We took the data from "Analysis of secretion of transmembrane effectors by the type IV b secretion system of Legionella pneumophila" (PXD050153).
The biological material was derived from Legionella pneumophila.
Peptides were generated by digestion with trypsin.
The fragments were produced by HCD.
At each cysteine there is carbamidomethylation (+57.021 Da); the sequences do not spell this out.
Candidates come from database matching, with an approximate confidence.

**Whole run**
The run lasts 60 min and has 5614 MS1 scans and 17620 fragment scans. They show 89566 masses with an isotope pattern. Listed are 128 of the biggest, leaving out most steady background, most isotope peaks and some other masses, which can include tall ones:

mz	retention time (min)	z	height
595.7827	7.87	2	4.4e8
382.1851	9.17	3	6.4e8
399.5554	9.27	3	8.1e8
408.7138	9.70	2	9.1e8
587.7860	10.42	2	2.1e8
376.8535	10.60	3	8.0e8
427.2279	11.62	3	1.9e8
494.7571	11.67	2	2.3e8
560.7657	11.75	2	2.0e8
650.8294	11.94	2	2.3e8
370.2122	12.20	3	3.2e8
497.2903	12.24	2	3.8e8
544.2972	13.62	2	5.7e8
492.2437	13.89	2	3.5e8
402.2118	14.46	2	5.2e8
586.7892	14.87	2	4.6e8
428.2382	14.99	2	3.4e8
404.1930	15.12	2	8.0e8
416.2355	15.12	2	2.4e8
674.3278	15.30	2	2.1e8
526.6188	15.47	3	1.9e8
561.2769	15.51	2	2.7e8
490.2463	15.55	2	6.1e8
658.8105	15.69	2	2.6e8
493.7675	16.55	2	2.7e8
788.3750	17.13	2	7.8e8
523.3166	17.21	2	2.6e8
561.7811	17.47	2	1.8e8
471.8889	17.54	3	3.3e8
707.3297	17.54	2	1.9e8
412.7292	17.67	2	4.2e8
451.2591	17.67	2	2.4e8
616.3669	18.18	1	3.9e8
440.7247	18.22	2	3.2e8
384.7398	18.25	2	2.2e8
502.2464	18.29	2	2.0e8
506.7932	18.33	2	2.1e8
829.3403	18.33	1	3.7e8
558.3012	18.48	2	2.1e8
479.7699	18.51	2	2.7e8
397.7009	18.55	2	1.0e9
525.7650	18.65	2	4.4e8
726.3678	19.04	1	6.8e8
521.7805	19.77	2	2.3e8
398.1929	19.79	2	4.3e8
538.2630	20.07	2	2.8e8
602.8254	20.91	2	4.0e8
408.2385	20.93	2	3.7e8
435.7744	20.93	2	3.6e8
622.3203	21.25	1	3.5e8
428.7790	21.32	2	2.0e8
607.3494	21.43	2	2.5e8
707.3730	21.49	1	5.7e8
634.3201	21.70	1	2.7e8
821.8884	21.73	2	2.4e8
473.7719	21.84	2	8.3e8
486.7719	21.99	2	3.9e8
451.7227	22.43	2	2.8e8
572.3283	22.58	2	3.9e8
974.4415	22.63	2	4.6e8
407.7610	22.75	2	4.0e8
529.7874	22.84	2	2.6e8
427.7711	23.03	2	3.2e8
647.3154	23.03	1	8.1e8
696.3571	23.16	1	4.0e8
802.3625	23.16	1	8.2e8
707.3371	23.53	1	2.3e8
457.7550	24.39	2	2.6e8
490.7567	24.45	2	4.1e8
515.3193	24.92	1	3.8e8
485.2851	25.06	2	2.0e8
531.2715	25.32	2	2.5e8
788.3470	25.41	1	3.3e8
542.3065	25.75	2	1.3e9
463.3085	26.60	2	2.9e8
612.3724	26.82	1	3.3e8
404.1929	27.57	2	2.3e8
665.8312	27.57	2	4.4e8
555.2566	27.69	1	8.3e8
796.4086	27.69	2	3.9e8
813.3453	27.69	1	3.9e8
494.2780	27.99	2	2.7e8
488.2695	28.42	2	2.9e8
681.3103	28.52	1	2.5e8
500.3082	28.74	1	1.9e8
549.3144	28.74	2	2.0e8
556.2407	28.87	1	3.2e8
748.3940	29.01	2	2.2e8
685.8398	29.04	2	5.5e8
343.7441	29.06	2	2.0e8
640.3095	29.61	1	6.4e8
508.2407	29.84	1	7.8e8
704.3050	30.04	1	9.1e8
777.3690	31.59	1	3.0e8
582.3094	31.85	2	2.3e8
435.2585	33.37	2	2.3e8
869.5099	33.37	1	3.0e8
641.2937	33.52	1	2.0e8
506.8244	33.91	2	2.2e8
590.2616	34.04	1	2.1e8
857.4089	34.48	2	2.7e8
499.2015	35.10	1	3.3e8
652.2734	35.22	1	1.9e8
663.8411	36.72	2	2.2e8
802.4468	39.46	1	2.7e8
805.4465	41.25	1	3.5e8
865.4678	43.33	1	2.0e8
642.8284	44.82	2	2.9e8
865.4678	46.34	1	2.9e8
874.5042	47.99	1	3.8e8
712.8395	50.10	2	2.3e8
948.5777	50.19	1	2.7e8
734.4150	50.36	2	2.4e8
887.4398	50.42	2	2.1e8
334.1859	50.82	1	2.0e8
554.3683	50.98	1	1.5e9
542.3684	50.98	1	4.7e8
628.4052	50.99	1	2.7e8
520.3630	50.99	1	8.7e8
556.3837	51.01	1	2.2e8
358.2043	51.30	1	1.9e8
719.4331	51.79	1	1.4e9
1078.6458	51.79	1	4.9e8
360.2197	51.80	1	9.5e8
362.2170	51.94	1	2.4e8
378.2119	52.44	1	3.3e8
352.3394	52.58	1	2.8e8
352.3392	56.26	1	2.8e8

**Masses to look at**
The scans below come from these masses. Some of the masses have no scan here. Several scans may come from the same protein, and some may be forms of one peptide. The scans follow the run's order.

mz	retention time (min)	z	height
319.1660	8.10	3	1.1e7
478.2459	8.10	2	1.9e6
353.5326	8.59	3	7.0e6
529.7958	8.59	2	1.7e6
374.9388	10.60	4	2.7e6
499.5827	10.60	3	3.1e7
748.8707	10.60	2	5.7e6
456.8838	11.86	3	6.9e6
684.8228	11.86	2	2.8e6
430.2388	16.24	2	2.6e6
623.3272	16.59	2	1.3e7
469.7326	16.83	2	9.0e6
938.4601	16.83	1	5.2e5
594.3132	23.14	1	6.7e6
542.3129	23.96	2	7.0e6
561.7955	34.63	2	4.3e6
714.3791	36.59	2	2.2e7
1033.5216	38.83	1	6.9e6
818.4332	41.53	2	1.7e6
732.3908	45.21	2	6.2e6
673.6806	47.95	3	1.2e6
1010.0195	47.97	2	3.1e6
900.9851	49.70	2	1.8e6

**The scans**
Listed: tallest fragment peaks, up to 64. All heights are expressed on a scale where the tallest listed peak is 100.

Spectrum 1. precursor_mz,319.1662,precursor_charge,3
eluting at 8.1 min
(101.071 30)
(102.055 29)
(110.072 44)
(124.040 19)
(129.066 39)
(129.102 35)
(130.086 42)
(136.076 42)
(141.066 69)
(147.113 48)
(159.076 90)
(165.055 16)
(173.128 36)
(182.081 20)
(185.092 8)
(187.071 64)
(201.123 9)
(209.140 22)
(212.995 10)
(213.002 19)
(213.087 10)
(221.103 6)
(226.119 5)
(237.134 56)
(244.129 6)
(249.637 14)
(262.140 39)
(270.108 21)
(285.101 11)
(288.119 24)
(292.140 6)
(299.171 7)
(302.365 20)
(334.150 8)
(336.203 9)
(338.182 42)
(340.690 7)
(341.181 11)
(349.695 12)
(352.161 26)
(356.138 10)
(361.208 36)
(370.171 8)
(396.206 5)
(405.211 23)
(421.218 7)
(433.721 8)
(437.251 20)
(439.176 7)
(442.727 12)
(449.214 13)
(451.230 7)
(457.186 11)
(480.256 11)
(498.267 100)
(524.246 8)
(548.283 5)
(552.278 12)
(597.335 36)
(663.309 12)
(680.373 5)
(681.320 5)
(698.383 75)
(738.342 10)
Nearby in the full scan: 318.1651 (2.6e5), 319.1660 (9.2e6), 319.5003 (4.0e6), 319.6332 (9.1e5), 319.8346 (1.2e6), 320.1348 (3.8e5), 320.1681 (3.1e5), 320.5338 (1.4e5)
Peak identities: 147.113 -> y1 | 262.140 -> y2 | 361.208 -> y3 | 498.267 -> y4 | 249.637 -> y4 2+ | 597.335 -> y5 | 299.171 -> y5 2+ | 698.383 -> y6 | 349.695 -> y6 2+ | 442.727 -> y8 2+ | 129.066 -> b2 | 129.102 -> y1-H2O | 130.086 -> y1-NH3 | 244.129 -> y2-H2O | 480.256 -> y4-H2O | 680.373 -> y6-H2O | 340.690 -> y6-H2O 2+ | 341.181 -> y6-NH3 2+ | 405.211 -> y7-H2O 2+ | 433.721 -> y8-H2O 2+ | 101.071 -> a2 | 159.076 -> int. GE-CO | 173.128 -> int. TV-CO | 187.071 -> int. GE | 201.123 -> int. TV | 209.140 -> int. VH-CO | 237.134 -> int. VH | 270.108 -> int. GET-H2O | 288.119 -> int. GET | 336.203 -> int. VHV | 338.182 -> int. TVH | 352.161 -> int. HVD | 437.251 -> int. TVHV | 451.230 -> int. VHVD | 102.055 -> E immonium | 110.072 -> H immonium
Call: AGETVHVDK [high]

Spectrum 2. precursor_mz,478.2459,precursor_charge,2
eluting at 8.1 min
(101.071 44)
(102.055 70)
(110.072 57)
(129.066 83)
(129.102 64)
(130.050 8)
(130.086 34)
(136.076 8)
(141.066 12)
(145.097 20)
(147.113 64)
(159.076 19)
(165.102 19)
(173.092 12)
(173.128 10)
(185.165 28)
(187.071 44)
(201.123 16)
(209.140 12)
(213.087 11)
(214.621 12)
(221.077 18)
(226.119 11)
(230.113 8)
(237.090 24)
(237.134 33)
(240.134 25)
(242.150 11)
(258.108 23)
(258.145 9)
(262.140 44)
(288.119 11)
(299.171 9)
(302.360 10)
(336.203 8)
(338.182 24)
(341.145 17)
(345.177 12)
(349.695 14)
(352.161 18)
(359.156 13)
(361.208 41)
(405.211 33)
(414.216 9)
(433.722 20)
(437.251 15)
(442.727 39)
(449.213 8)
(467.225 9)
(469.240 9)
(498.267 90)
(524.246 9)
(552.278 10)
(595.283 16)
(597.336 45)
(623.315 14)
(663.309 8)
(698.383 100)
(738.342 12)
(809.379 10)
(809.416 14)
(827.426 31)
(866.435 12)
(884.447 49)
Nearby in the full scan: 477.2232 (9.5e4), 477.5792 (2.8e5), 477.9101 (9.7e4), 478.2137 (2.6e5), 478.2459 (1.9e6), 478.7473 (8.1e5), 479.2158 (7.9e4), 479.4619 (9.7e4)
The same neutral mass as scan 1, at another charge and at about the same time. The peaks in common include that scan's y2, y3, y4, y5, y5 2+, y6, y6 2+ and y8 2+.
Peak identities: 147.113 -> y1 | 262.140 -> y2 | 361.208 -> y3 | 498.267 -> y4 | 597.336 -> y5 | 299.171 -> y5 2+ | 698.383 -> y6 | 349.695 -> y6 2+ | 827.426 -> y7 | 414.216 -> y7 2+ | 884.447 -> y8 | 442.727 -> y8 2+ | 129.066 -> b2 | 258.108 -> b3 | 359.156 -> b4 | 595.283 -> b6 | 809.379 -> b8 | 129.102 -> y1-H2O | 130.086 -> y1-NH3 | 809.416 -> y7-H2O | 405.211 -> y7-H2O 2+ | 866.435 -> y8-H2O | 433.722 -> y8-H2O 2+ | 341.145 -> b4-H2O | 101.071 -> a2 | 230.113 -> a3 | 469.240 -> parent-H2O 2+ | 159.076 -> int. GE-CO | 173.128 -> int. TV-CO | 187.071 -> int. GE | 201.123 -> int. TV | 209.140 -> int. VH-CO | 237.134 -> int. VH | 288.119 -> int. GET | 336.203 -> int. VHV | 338.182 -> int. TVH | 352.161 -> int. HVD | 437.251 -> int. TVHV | 467.225 -> int. ETVH | 102.055 -> E immonium | 110.072 -> H immonium
Call: AGETVHVDK [high]

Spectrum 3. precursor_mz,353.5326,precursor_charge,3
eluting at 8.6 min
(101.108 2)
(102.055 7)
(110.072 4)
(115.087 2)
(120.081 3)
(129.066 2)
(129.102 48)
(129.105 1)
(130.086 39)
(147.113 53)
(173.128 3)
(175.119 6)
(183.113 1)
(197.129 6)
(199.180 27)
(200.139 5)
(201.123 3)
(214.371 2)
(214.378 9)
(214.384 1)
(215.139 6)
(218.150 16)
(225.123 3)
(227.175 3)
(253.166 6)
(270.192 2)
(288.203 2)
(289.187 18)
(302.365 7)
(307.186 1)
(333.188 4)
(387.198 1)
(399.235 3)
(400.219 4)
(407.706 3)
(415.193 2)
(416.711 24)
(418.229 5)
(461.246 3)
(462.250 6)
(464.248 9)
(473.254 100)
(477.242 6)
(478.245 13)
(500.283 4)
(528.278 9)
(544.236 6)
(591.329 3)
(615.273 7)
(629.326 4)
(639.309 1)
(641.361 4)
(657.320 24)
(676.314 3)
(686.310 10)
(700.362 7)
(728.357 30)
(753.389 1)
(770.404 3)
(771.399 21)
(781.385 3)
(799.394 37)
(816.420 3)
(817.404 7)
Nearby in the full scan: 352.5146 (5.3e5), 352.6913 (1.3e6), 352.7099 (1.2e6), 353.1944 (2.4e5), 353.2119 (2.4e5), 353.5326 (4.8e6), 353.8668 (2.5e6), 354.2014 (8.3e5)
Peak identities: 147.113 -> y1 | 218.150 -> y2 | 289.187 -> y3 | 418.229 -> y4 | 676.314 -> y6 | 416.711 -> y7 2+ | 473.254 -> y8 2+ | 227.175 -> b2 | 641.361 -> b5 | 770.404 -> b6 | 129.102 -> y1-H2O | 130.086 -> y1-NH3 | 200.139 -> y2-H2O | 201.123 -> y2-NH3 | 400.219 -> y4-H2O | 407.706 -> y7-H2O 2+ | 464.248 -> y8-H2O 2+ | 199.180 -> a2 | 270.192 -> int. LR | 399.235 -> int. LRE | 415.193 -> int. REE | 528.278 -> int. LREE | 544.236 -> int. REEE | 101.108 -> K immonium | 102.055 -> E immonium
Call: ILREEEAAK [high]

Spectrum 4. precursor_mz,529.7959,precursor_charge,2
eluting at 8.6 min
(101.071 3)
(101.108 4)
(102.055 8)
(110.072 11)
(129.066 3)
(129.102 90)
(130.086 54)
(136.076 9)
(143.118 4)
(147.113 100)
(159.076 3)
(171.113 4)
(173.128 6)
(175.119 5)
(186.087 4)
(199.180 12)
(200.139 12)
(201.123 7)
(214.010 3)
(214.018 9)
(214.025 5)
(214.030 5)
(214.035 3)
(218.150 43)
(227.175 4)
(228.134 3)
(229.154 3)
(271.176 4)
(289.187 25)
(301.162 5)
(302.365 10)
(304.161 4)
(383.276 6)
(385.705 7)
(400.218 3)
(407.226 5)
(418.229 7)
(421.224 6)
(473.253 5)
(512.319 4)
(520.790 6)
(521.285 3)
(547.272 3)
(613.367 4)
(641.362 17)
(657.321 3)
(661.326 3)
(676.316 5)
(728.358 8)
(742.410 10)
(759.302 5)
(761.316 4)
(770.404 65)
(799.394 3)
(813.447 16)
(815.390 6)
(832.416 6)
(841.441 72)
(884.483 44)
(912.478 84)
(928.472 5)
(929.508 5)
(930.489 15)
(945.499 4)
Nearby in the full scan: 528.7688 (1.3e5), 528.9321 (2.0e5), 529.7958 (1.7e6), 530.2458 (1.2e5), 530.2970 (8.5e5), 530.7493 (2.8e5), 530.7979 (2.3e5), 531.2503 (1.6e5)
The same neutral mass as scan 3, in a different charge state and at about the same time. Shared peaks include that scan's b5, b6, y1, y2, y3, y4, y6 and y8 2+.
Peak identities: 147.113 -> y1 | 218.150 -> y2 | 289.187 -> y3 | 418.229 -> y4 | 547.272 -> y5 | 676.316 -> y6 | 832.416 -> y7 | 945.499 -> y8 | 473.253 -> y8 2+ | 227.175 -> b2 | 383.276 -> b3 | 512.319 -> b4 | 641.362 -> b5 | 770.404 -> b6 | 385.705 -> b6 2+ | 841.441 -> b7 | 421.224 -> b7 2+ | 912.478 -> b8 | 129.102 -> y1-H2O | 130.086 -> y1-NH3 | 200.139 -> y2-H2O | 201.123 -> y2-NH3 | 271.176 -> y3-H2O | 400.218 -> y4-H2O | 815.390 -> y7-NH3 | 928.472 -> y8-NH3 | 199.180 -> a2 | 613.367 -> a5 | 742.410 -> a6 | 813.447 -> a7 | 884.483 -> a8 | 520.790 -> parent-H2O 2+ | 521.285 -> parent-NH3 2+ | 101.108 -> K immonium | 102.055 -> E immonium
Call: ILREEEAAK [high]

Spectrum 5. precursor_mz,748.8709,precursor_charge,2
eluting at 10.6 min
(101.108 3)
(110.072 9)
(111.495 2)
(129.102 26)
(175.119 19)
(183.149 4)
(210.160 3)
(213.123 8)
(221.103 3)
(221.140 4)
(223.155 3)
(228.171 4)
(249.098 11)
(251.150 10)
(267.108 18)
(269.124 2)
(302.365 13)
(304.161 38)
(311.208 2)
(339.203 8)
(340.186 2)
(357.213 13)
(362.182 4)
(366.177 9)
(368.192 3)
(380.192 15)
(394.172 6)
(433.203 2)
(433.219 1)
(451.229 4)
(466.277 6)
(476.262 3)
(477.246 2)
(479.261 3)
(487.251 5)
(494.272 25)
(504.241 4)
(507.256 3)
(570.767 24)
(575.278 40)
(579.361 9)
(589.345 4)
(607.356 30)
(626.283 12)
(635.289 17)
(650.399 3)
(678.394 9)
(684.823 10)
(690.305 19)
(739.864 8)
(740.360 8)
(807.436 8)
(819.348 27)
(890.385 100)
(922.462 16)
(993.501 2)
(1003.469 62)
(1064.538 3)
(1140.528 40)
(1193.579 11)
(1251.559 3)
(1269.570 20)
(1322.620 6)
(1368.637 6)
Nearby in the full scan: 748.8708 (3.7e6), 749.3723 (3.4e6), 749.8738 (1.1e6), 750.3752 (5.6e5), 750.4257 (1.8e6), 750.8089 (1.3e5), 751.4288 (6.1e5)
Peak identities: 175.119 -> y1 | 304.161 -> y2 | 433.203 -> y3 | 504.241 -> y4 | 575.278 -> y5 | 690.305 -> y6 | 819.348 -> y7 | 890.385 -> y8 | 1003.469 -> y9 | 1140.528 -> y10 | 570.767 -> y10 2+ | 1269.570 -> y11 | 635.289 -> y11 2+ | 1368.637 -> y12 | 684.823 -> y12 2+ | 228.171 -> b2 | 357.213 -> b3 | 494.272 -> b4 | 607.356 -> b5 | 678.394 -> b6 | 807.436 -> b7 | 922.462 -> b8 | 993.501 -> b9 | 1064.538 -> b10 | 1193.579 -> b11 | 1322.620 -> b12 | 1251.559 -> y11-H2O | 626.283 -> y11-H2O 2+ | 210.160 -> b2-H2O | 339.203 -> b3-H2O | 340.186 -> b3-NH3 | 476.262 -> b4-H2O | 477.246 -> b4-NH3 | 589.345 -> b5-H2O | 101.108 -> a1 | 466.277 -> a4 | 579.361 -> a5 | 650.399 -> a6 | 739.864 -> parent-H2O 2+ | 740.360 -> parent-NH3 2+ | 223.155 -> int. HL-CO | 249.098 -> int. EH-H2O | 251.150 -> int. HL | 267.108 -> int. EH | 362.182 -> int. EHL-H2O | 366.177 -> int. VEH | 380.192 -> int. EHL | 451.229 -> int. EHLA | 479.261 -> int. VEHL | 110.072 -> H immonium
Call: KVEHLAEDAAEER [high]

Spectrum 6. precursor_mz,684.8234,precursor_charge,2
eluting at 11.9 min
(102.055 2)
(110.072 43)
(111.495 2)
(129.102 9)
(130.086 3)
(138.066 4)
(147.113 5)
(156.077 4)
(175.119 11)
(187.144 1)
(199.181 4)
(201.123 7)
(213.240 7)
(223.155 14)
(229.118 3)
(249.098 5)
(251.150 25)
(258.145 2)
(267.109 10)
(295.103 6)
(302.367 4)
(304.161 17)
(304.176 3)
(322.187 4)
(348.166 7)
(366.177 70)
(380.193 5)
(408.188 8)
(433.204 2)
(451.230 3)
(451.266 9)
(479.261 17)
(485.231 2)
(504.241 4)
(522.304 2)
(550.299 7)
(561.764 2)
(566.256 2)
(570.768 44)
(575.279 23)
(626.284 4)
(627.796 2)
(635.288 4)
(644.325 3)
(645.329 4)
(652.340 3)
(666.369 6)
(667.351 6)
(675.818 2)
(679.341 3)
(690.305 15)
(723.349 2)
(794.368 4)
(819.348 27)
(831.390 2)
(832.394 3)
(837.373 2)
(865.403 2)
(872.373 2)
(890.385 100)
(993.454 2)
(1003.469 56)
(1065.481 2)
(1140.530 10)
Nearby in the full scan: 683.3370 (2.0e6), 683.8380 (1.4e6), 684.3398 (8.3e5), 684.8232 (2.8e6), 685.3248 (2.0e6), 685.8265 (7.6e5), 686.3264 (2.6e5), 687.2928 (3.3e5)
Against scan 5, this peptide measures about 128.10 Da lighter. Recurring here: scan 5's y5, y6, y7, y8, y9, y10, y10 2+ and y11 2+. Moved by the same mass: scan 5's b3 to 229.118 (b2 here), b4 to 366.177 (b3 here), b5 to 479.261 (b4 here), b6 to 550.299 (b5 here), b7 to 679.341 (b6 here).
Peak identities: 175.119 -> y1 | 304.161 -> y2 | 433.204 -> y3 | 504.241 -> y4 | 575.279 -> y5 | 690.305 -> y6 | 819.348 -> y7 | 890.385 -> y8 | 1003.469 -> y9 | 1140.530 -> y10 | 570.768 -> y10 2+ | 635.288 -> y11 2+ | 229.118 -> b2 | 366.177 -> b3 | 479.261 -> b4 | 550.299 -> b5 | 679.341 -> b6 | 794.368 -> b7 | 865.403 -> b8 | 1065.481 -> b10 | 872.373 -> y8-H2O | 561.764 -> y10-H2O 2+ | 626.284 -> y11-H2O 2+ | 348.166 -> b3-H2O | 201.123 -> a2 | 451.266 -> a4 | 522.304 -> a5 | 675.818 -> parent-H2O 2+ | 223.155 -> int. HL-CO | 249.098 -> int. EH-H2O | 251.150 -> int. HL | 267.109 -> int. EH | 322.187 -> int. HLA | 380.193 -> int. EHL | 451.230 -> int. EHLA | 102.055 -> E immonium | 110.072 -> H immonium
Call: VEHLAEDAAEER [high]

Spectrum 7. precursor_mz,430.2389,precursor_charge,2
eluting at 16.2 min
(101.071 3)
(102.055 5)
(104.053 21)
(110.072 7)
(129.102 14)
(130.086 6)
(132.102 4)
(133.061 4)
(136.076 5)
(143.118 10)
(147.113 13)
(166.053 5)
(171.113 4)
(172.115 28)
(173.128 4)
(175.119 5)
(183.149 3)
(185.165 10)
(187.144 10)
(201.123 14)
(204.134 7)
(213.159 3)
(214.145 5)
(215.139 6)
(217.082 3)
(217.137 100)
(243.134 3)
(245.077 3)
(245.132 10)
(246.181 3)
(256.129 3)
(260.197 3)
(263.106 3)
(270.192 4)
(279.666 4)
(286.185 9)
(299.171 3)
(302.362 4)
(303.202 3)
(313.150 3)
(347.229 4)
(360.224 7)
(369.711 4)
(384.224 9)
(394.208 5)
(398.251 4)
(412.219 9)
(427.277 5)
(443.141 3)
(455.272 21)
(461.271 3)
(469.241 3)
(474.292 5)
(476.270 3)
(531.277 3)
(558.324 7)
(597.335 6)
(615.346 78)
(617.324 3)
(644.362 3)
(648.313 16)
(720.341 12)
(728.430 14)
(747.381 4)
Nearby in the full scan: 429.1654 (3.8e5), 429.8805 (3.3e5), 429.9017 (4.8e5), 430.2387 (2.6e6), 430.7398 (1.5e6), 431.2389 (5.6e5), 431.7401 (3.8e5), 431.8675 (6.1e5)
Peak identities: 147.113 -> y1 | 204.134 -> y2 | 303.202 -> y3 | 360.224 -> y4 | 461.271 -> y5 | 558.324 -> y6 | 279.666 -> y6 2+ | 615.346 -> y7 | 728.430 -> y8 | 245.132 -> b2 | 129.102 -> y1-H2O | 130.086 -> y1-NH3 | 597.335 -> y7-H2O | 299.171 -> y7-H2O 2+ | 217.137 -> a2 | 143.118 -> int. IG-CO | 171.113 -> int. IG | 256.129 -> int. GPT | 313.150 -> int. GPTG | 412.219 -> int. PTGVG | 104.053 -> M immonium
Call: MIGPTGVGK [high]

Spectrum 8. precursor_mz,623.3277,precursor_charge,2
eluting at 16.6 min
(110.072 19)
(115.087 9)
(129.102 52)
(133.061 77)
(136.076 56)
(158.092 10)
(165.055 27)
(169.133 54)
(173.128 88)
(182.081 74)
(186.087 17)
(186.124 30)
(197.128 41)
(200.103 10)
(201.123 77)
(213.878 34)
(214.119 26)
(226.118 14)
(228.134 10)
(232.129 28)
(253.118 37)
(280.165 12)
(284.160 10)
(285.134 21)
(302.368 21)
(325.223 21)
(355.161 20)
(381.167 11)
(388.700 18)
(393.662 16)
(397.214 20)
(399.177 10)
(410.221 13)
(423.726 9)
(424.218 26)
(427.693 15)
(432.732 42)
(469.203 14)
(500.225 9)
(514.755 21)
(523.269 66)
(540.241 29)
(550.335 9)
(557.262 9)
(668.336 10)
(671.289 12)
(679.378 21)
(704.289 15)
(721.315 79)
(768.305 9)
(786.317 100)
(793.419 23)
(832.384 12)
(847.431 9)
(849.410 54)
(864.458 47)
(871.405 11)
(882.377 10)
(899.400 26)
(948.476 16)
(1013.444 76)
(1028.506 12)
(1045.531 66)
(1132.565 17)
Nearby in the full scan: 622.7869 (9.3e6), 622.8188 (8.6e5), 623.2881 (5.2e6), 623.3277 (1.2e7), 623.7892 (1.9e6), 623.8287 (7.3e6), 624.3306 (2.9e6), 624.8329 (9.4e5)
Peak identities: 182.081 -> y1 | 253.118 -> y2 | 721.315 -> y6 | 849.410 -> y7 | 948.476 -> y8 | 1045.531 -> y9 | 523.269 -> y9 2+ | 1132.565 -> y10 | 201.123 -> b2 | 704.289 -> y6-NH3 | 832.384 -> y7-NH3 | 1028.506 -> y9-NH3 | 514.755 -> y9-NH3 2+ | 280.165 -> b3-H2O | 173.128 -> a2 | 284.160 -> int. SPV | 325.223 -> int. PVK | 355.161 -> int. PQE | 469.203 -> int. PQEN | 540.241 -> int. PQENA | 550.335 -> int. PVKPQ | 679.378 -> int. PVKPQE | 136.076 -> Y immonium
Call: ISPVKPQENAY [high]

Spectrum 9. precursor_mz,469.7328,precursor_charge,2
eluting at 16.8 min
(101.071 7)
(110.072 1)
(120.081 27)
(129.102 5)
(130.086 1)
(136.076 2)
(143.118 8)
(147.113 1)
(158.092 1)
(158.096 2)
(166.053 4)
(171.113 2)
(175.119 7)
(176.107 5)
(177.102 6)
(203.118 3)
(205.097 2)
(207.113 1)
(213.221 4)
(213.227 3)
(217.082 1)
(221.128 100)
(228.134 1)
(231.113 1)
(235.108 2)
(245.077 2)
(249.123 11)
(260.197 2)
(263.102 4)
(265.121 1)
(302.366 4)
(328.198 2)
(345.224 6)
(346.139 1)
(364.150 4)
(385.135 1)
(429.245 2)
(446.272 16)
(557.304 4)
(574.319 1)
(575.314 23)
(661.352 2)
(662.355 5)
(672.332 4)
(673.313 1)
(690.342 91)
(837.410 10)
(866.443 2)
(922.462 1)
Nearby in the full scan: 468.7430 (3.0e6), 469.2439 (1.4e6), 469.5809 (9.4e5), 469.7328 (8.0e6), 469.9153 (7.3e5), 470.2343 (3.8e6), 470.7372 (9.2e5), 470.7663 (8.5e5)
Peak identities: 175.119 -> y1 | 345.224 -> y3 | 446.272 -> y4 | 575.314 -> y5 | 690.342 -> y6 | 837.410 -> y7 | 249.123 -> b2 | 364.150 -> b3 | 158.092 -> y1-NH3 | 328.198 -> y3-NH3 | 429.245 -> y4-NH3 | 557.304 -> y5-H2O | 672.332 -> y6-H2O | 673.313 -> y6-NH3 | 231.113 -> b2-H2O | 346.139 -> b3-H2O | 221.128 -> a2 | 143.118 -> int. GI-CO | 171.113 -> int. GI | 217.082 -> int. DE-CO | 235.108 -> int. FD-CO | 245.077 -> int. DE | 263.102 -> int. FD | 120.081 -> F immonium
Call: TFDETGIR [high]

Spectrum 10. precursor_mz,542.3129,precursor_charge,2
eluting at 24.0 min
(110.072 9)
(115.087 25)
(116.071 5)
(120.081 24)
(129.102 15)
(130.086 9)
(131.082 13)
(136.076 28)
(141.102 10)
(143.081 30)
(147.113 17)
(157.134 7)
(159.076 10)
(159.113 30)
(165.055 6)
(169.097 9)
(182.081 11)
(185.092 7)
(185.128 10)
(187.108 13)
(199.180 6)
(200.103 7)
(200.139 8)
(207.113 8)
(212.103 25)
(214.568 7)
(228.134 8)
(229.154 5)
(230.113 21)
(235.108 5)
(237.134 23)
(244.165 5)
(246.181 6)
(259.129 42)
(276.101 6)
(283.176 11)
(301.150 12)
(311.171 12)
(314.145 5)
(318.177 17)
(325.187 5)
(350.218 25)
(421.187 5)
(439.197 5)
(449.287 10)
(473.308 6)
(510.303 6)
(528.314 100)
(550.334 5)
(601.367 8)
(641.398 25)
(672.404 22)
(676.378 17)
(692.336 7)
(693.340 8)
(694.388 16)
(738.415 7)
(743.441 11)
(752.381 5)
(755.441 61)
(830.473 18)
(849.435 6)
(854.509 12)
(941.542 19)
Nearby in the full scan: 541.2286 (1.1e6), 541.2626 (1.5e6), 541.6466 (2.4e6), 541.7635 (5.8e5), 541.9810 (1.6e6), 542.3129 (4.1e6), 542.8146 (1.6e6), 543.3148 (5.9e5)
Peak identities: 147.113 -> y1 | 318.177 -> y4 | 528.314 -> y6 | 641.398 -> y7 | 755.441 -> y8 | 854.509 -> y9 | 941.542 -> y10 | 143.081 -> b2 | 230.113 -> b3 | 129.102 -> y1-H2O | 130.086 -> y1-NH3 | 187.108 -> y2-NH3 | 301.150 -> y4-NH3 | 738.415 -> y8-NH3 | 212.103 -> b3-H2O | 311.171 -> b4-H2O | 115.087 -> a2 | 131.082 -> int. AS-CO | 159.076 -> int. AS | 200.139 -> int. NL-CO | 228.134 -> int. NL | 325.187 -> int. NLP
Call: AASVNLPLGGGK [high]

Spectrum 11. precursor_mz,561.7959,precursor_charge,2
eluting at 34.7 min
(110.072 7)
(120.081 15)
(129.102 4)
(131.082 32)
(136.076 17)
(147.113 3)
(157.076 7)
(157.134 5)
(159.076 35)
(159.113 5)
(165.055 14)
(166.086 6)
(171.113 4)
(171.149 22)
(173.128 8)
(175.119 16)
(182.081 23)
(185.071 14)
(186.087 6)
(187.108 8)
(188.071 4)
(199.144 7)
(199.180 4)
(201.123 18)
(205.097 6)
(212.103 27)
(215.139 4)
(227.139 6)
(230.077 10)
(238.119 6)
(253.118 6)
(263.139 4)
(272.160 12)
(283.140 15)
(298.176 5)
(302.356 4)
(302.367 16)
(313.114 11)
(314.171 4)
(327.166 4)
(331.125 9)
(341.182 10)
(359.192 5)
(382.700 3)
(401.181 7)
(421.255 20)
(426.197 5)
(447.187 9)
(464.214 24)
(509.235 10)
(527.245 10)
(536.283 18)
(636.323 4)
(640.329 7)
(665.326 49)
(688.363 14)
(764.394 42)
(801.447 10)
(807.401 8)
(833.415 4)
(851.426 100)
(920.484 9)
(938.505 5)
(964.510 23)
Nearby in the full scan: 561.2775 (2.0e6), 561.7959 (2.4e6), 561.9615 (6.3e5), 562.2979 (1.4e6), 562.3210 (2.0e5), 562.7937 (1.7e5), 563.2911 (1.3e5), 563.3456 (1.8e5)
Peak identities: 175.119 -> y1 | 421.255 -> y3 | 536.283 -> y4 | 665.326 -> y5 | 764.394 -> y6 | 382.700 -> y6 2+ | 851.426 -> y7 | 964.510 -> y8 | 159.076 -> b2 | 272.160 -> b3 | 359.192 -> b4 | 833.415 -> y7-H2O | 341.182 -> b4-H2O | 131.082 -> a2 | 159.113 -> int. SV-CO | 173.128 -> int. LS-CO | 187.108 -> int. SV | 201.123 -> int. LS | 120.081 -> F immonium
Call: SALSVEDFVR [high]

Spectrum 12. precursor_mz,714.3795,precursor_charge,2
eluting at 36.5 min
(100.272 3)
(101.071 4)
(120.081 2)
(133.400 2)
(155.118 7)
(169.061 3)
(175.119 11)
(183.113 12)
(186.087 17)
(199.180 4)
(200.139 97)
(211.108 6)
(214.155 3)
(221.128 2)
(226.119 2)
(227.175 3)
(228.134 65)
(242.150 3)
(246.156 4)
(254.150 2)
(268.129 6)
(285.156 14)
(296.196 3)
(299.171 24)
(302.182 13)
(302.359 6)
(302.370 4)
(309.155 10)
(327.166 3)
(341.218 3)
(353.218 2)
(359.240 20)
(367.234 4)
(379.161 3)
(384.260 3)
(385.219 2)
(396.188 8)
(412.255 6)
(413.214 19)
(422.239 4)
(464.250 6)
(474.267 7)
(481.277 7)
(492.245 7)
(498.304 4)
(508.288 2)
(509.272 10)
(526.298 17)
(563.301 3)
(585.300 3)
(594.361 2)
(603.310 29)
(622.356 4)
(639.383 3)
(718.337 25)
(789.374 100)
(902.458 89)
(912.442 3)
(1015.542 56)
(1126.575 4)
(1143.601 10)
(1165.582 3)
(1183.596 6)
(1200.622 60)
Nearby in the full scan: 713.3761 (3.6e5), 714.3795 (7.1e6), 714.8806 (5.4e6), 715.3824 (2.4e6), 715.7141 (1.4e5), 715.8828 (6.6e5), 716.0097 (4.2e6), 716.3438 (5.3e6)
Peak identities: 175.119 -> y1 | 246.156 -> y2 | 359.240 -> y3 | 474.267 -> y4 | 603.310 -> y5 | 718.337 -> y6 | 789.374 -> y7 | 902.458 -> y8 | 1015.542 -> y9 | 1143.601 -> y10 | 1200.622 -> y11 | 228.134 -> b2 | 285.156 -> b3 | 413.214 -> b4 | 526.298 -> b5 | 639.383 -> b6 | 585.300 -> y5-H2O | 1126.575 -> y10-NH3 | 563.301 -> y10-H2O 2+ | 1183.596 -> y11-NH3 | 211.108 -> b2-NH3 | 268.129 -> b3-NH3 | 396.188 -> b4-NH3 | 508.288 -> b5-H2O | 509.272 -> b5-NH3 | 622.356 -> b6-NH3 | 1165.582 -> b11-NH3 | 200.139 -> a2 | 385.219 -> a4 | 498.304 -> a5 | 186.087 -> int. GQ | 199.180 -> int. LI-CO | 214.155 -> int. QL-CO | 227.175 -> int. LI | 242.150 -> int. QL | 299.171 -> int. LGQ | 412.255 -> int. LGQL | 101.071 -> Q immonium
Call: NLGQLIADEDLAR [high]

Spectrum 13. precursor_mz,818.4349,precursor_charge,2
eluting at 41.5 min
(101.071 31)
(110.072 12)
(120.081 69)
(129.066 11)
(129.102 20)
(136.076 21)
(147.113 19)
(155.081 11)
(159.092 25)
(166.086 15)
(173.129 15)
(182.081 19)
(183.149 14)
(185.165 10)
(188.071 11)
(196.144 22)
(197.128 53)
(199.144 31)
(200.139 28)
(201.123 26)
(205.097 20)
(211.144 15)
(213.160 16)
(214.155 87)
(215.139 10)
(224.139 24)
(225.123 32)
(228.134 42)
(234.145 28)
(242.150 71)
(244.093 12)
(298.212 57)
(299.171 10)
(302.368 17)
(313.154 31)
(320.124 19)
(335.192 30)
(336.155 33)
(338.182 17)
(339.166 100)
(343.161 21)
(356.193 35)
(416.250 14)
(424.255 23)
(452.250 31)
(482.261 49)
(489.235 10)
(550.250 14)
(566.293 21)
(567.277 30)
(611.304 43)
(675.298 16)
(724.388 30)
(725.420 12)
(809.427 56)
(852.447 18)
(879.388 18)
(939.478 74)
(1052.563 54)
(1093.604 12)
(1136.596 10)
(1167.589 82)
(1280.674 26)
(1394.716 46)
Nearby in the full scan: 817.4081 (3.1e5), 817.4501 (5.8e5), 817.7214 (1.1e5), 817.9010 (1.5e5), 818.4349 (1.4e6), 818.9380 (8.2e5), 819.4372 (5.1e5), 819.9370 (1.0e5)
Peak identities: 147.113 -> y1 | 234.145 -> y2 | 335.192 -> y3 | 482.261 -> y4 | 611.304 -> y5 | 724.388 -> y6 | 852.447 -> y7 | 939.478 -> y8 | 1052.563 -> y9 | 1167.589 -> y10 | 1280.674 -> y11 | 1394.716 -> y12 | 242.150 -> b2 | 356.193 -> b3 | 129.102 -> y1-H2O | 224.139 -> b2-H2O | 225.123 -> b2-NH3 | 338.182 -> b3-H2O | 339.166 -> b3-NH3 | 452.250 -> b4-NH3 | 566.293 -> b5-H2O | 567.277 -> b5-NH3 | 1136.596 -> b10-H2O | 101.071 -> a1 | 214.155 -> a2 | 809.427 -> parent-H2O 2+ | 173.129 -> int. LS-CO | 200.139 -> int. LN-CO | 201.123 -> int. LS | 228.134 -> int. LN | 336.155 -> int. FTS | 343.161 -> int. NLD | 120.081 -> F immonium
Call: QLNLDLSQIEFTSK [high]

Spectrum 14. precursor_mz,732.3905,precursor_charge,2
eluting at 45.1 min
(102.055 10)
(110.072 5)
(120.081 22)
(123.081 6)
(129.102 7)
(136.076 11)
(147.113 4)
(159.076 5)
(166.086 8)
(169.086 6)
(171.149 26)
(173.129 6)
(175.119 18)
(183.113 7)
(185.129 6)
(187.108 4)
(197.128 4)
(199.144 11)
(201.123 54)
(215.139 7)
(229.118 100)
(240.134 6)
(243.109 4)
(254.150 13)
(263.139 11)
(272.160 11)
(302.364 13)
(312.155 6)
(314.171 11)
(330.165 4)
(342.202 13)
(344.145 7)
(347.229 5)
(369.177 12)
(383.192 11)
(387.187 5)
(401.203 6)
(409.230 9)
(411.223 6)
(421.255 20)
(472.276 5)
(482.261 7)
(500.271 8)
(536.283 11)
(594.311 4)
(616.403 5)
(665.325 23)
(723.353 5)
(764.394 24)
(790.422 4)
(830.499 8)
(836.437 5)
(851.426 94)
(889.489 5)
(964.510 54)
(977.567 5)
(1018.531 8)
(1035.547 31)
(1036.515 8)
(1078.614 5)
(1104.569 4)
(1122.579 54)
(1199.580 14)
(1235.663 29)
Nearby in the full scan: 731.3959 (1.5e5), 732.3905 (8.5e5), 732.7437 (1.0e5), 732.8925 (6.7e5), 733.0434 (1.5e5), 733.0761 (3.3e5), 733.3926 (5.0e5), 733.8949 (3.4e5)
Against scan 11, this peptide measures about 341.19 Da heavier. The peaks in common include that scan's y1, y3, y4, y5, y6, y7 and y8. Moved by the same mass: that scan's b2 to 500.271 (b5 here).
Peak identities: 175.119 -> y1 | 421.255 -> y3 | 536.283 -> y4 | 665.325 -> y5 | 764.394 -> y6 | 851.426 -> y7 | 964.510 -> y8 | 1035.547 -> y9 | 1122.579 -> y10 | 1235.663 -> y11 | 229.118 -> b2 | 342.202 -> b3 | 500.271 -> b5 | 1104.569 -> y10-H2O | 411.223 -> b4-H2O | 482.261 -> b5-H2O | 201.123 -> a2 | 472.276 -> a5 | 159.076 -> int. SA | 185.129 -> int. AL | 187.108 -> int. SV | 254.150 -> int. LSA-H2O | 272.160 -> int. LSA | 312.155 -> int. ELS-H2O | 330.165 -> int. ELS | 344.145 -> int. VED | 401.203 -> int. ELSA | 102.055 -> E immonium | 120.081 -> F immonium
Call: VELSALSVEDFVR [high]

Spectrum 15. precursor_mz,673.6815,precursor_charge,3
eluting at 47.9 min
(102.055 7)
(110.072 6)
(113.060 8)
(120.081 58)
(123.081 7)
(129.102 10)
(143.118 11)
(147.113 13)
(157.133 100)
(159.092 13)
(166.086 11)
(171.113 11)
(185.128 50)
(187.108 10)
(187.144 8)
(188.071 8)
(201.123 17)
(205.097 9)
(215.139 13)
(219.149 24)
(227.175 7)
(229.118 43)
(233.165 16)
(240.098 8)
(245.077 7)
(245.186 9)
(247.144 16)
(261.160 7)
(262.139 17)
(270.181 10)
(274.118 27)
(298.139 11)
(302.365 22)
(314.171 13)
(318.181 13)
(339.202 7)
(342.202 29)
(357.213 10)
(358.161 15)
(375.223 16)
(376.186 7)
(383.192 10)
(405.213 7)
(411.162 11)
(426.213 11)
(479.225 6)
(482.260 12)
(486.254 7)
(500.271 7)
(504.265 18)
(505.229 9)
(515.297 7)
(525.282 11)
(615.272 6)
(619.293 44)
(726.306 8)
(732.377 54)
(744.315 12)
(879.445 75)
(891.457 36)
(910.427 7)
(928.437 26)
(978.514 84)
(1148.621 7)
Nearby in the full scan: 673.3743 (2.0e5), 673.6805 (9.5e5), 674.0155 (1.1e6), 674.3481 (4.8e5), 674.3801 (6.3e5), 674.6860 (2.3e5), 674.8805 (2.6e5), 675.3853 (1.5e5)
Peak identities: 147.113 -> y1 | 262.139 -> y2 | 375.223 -> y3 | 504.265 -> y4 | 619.293 -> y5 | 732.377 -> y6 | 879.445 -> y7 | 978.514 -> y8 | 1148.621 -> y10 | 185.128 -> b2 | 314.171 -> b3 | 500.271 -> b5 | 928.437 -> b9 | 129.102 -> y1-H2O | 357.213 -> y3-H2O | 486.254 -> y4-H2O | 383.192 -> b4-H2O | 482.260 -> b5-H2O | 910.427 -> b9-H2O | 157.133 -> a2 | 143.118 -> int. GI-CO | 171.113 -> int. GI | 187.108 -> int. SV | 201.123 -> int. VE-CO | 219.149 -> int. VF-CO | 229.118 -> int. VE | 233.165 -> int. FI-CO | 245.077 -> int. DE | 247.144 -> int. VF | 261.160 -> int. FI | 270.181 -> int. GIV | 358.161 -> int. IDE | 376.186 -> int. FID | 505.229 -> int. FIDE | 102.055 -> E immonium | 120.081 -> F immonium
Call: AIESVEQNGIVFIDELDK [high]

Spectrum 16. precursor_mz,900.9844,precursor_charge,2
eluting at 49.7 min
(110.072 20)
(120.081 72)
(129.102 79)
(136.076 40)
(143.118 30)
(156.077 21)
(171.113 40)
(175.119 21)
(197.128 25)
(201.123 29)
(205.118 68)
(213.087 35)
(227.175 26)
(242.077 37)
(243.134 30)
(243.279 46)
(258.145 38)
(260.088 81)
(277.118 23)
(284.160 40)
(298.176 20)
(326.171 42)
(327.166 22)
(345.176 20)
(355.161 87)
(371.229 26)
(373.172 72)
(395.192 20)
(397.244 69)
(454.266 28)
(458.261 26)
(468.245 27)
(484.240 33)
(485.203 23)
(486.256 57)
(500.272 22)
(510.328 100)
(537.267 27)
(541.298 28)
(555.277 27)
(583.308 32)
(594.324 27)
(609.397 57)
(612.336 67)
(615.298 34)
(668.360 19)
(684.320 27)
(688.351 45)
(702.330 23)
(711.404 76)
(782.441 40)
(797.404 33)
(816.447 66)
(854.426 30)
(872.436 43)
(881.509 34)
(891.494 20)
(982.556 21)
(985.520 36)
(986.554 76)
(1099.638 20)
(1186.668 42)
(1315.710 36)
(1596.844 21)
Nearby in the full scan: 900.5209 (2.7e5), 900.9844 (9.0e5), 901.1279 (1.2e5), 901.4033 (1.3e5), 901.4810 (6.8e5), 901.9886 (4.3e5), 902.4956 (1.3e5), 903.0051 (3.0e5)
Peak identities: 205.118 -> y2 | 688.351 -> y7 | 816.447 -> y8 | 986.554 -> y10 | 1099.638 -> y11 | 1186.668 -> y12 | 1315.710 -> y13 | 260.088 -> b3 | 373.172 -> b4 | 486.256 -> b5 | 615.298 -> b6 | 702.330 -> b7 | 872.436 -> b9 | 985.520 -> b10 | 1596.844 -> b16 | 258.145 -> y3-H2O | 345.176 -> y4-H2O | 458.261 -> y5-H2O | 242.077 -> b3-H2O | 355.161 -> b4-H2O | 468.245 -> b5-H2O | 684.320 -> b7-H2O | 797.404 -> b8-H2O | 854.426 -> b9-H2O | 143.118 -> int. LG-CO | 171.113 -> int. LG | 201.123 -> int. SL | 213.087 -> int. PD | 227.175 -> int. LL | 243.134 -> int. LE | 326.171 -> int. PDL | 371.229 -> int. GSLL | 454.266 -> int. IKPD | 484.240 -> int. PDLSA | 583.308 -> int. PDLSAV
Call: DGSLLESLGIKPDLSAVS [high]

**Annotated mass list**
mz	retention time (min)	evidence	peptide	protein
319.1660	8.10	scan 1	AGETVHVDK	hslU
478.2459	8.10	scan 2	AGETVHVDK	hslU
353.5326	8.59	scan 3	ILREEEAAK	hslU
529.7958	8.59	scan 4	ILREEEAAK	hslU
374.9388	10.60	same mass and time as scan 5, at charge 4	KVEHLAEDAAEER	hslU
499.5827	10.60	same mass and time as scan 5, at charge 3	KVEHLAEDAAEER	hslU
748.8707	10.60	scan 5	KVEHLAEDAAEER	hslU
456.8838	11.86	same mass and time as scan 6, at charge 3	VEHLAEDAAEER	hslU
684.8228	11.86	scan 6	VEHLAEDAAEER	hslU
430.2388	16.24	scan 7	MIGPTGVGK	hslU
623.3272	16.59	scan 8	ISPVKPQENAY	Peptidase (A0AAN5T088)
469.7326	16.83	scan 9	TFDETGIR	hslU
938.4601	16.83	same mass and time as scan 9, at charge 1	TFDETGIR	hslU
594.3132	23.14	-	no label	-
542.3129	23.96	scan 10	AASVNLPLGGGK	Amino acid dehydrogenase (O85768)
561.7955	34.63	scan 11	SALSVEDFVR	hslU
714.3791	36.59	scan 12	NLGQLIADEDLAR	hslU
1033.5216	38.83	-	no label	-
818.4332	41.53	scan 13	QLNLDLSQIEFTSK	Peptidase (A0AAN5T088)
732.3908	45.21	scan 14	VELSALSVEDFVR	hslU
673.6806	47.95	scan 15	AIESVEQNGIVFIDELDK	hslU
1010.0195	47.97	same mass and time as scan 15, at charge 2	AIESVEQNGIVFIDELDK	hslU
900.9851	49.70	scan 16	DGSLLESLGIKPDLSAVS	Peptidase (A0AAN5T088)

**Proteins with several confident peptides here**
- Scans 1, 2, 3, 4, 5, 6, 7, 9, 11, 12, 14 and 15: 10 peptides of ATP-dependent protease ATPase subunit HslU (hslU, Q5ZXU0). These scans cover residues 55-63, 118-130, 221-229, 240-257, 328-340, 365-372, 412-420 and 426-438 of its 441 residues.
- Scans 8, 13 and 16: 3 peptides of Peptidase (JBJ86_05660, A0AAN5T088). These scans cover residues 80-90 and 194-225 of its 363 residues.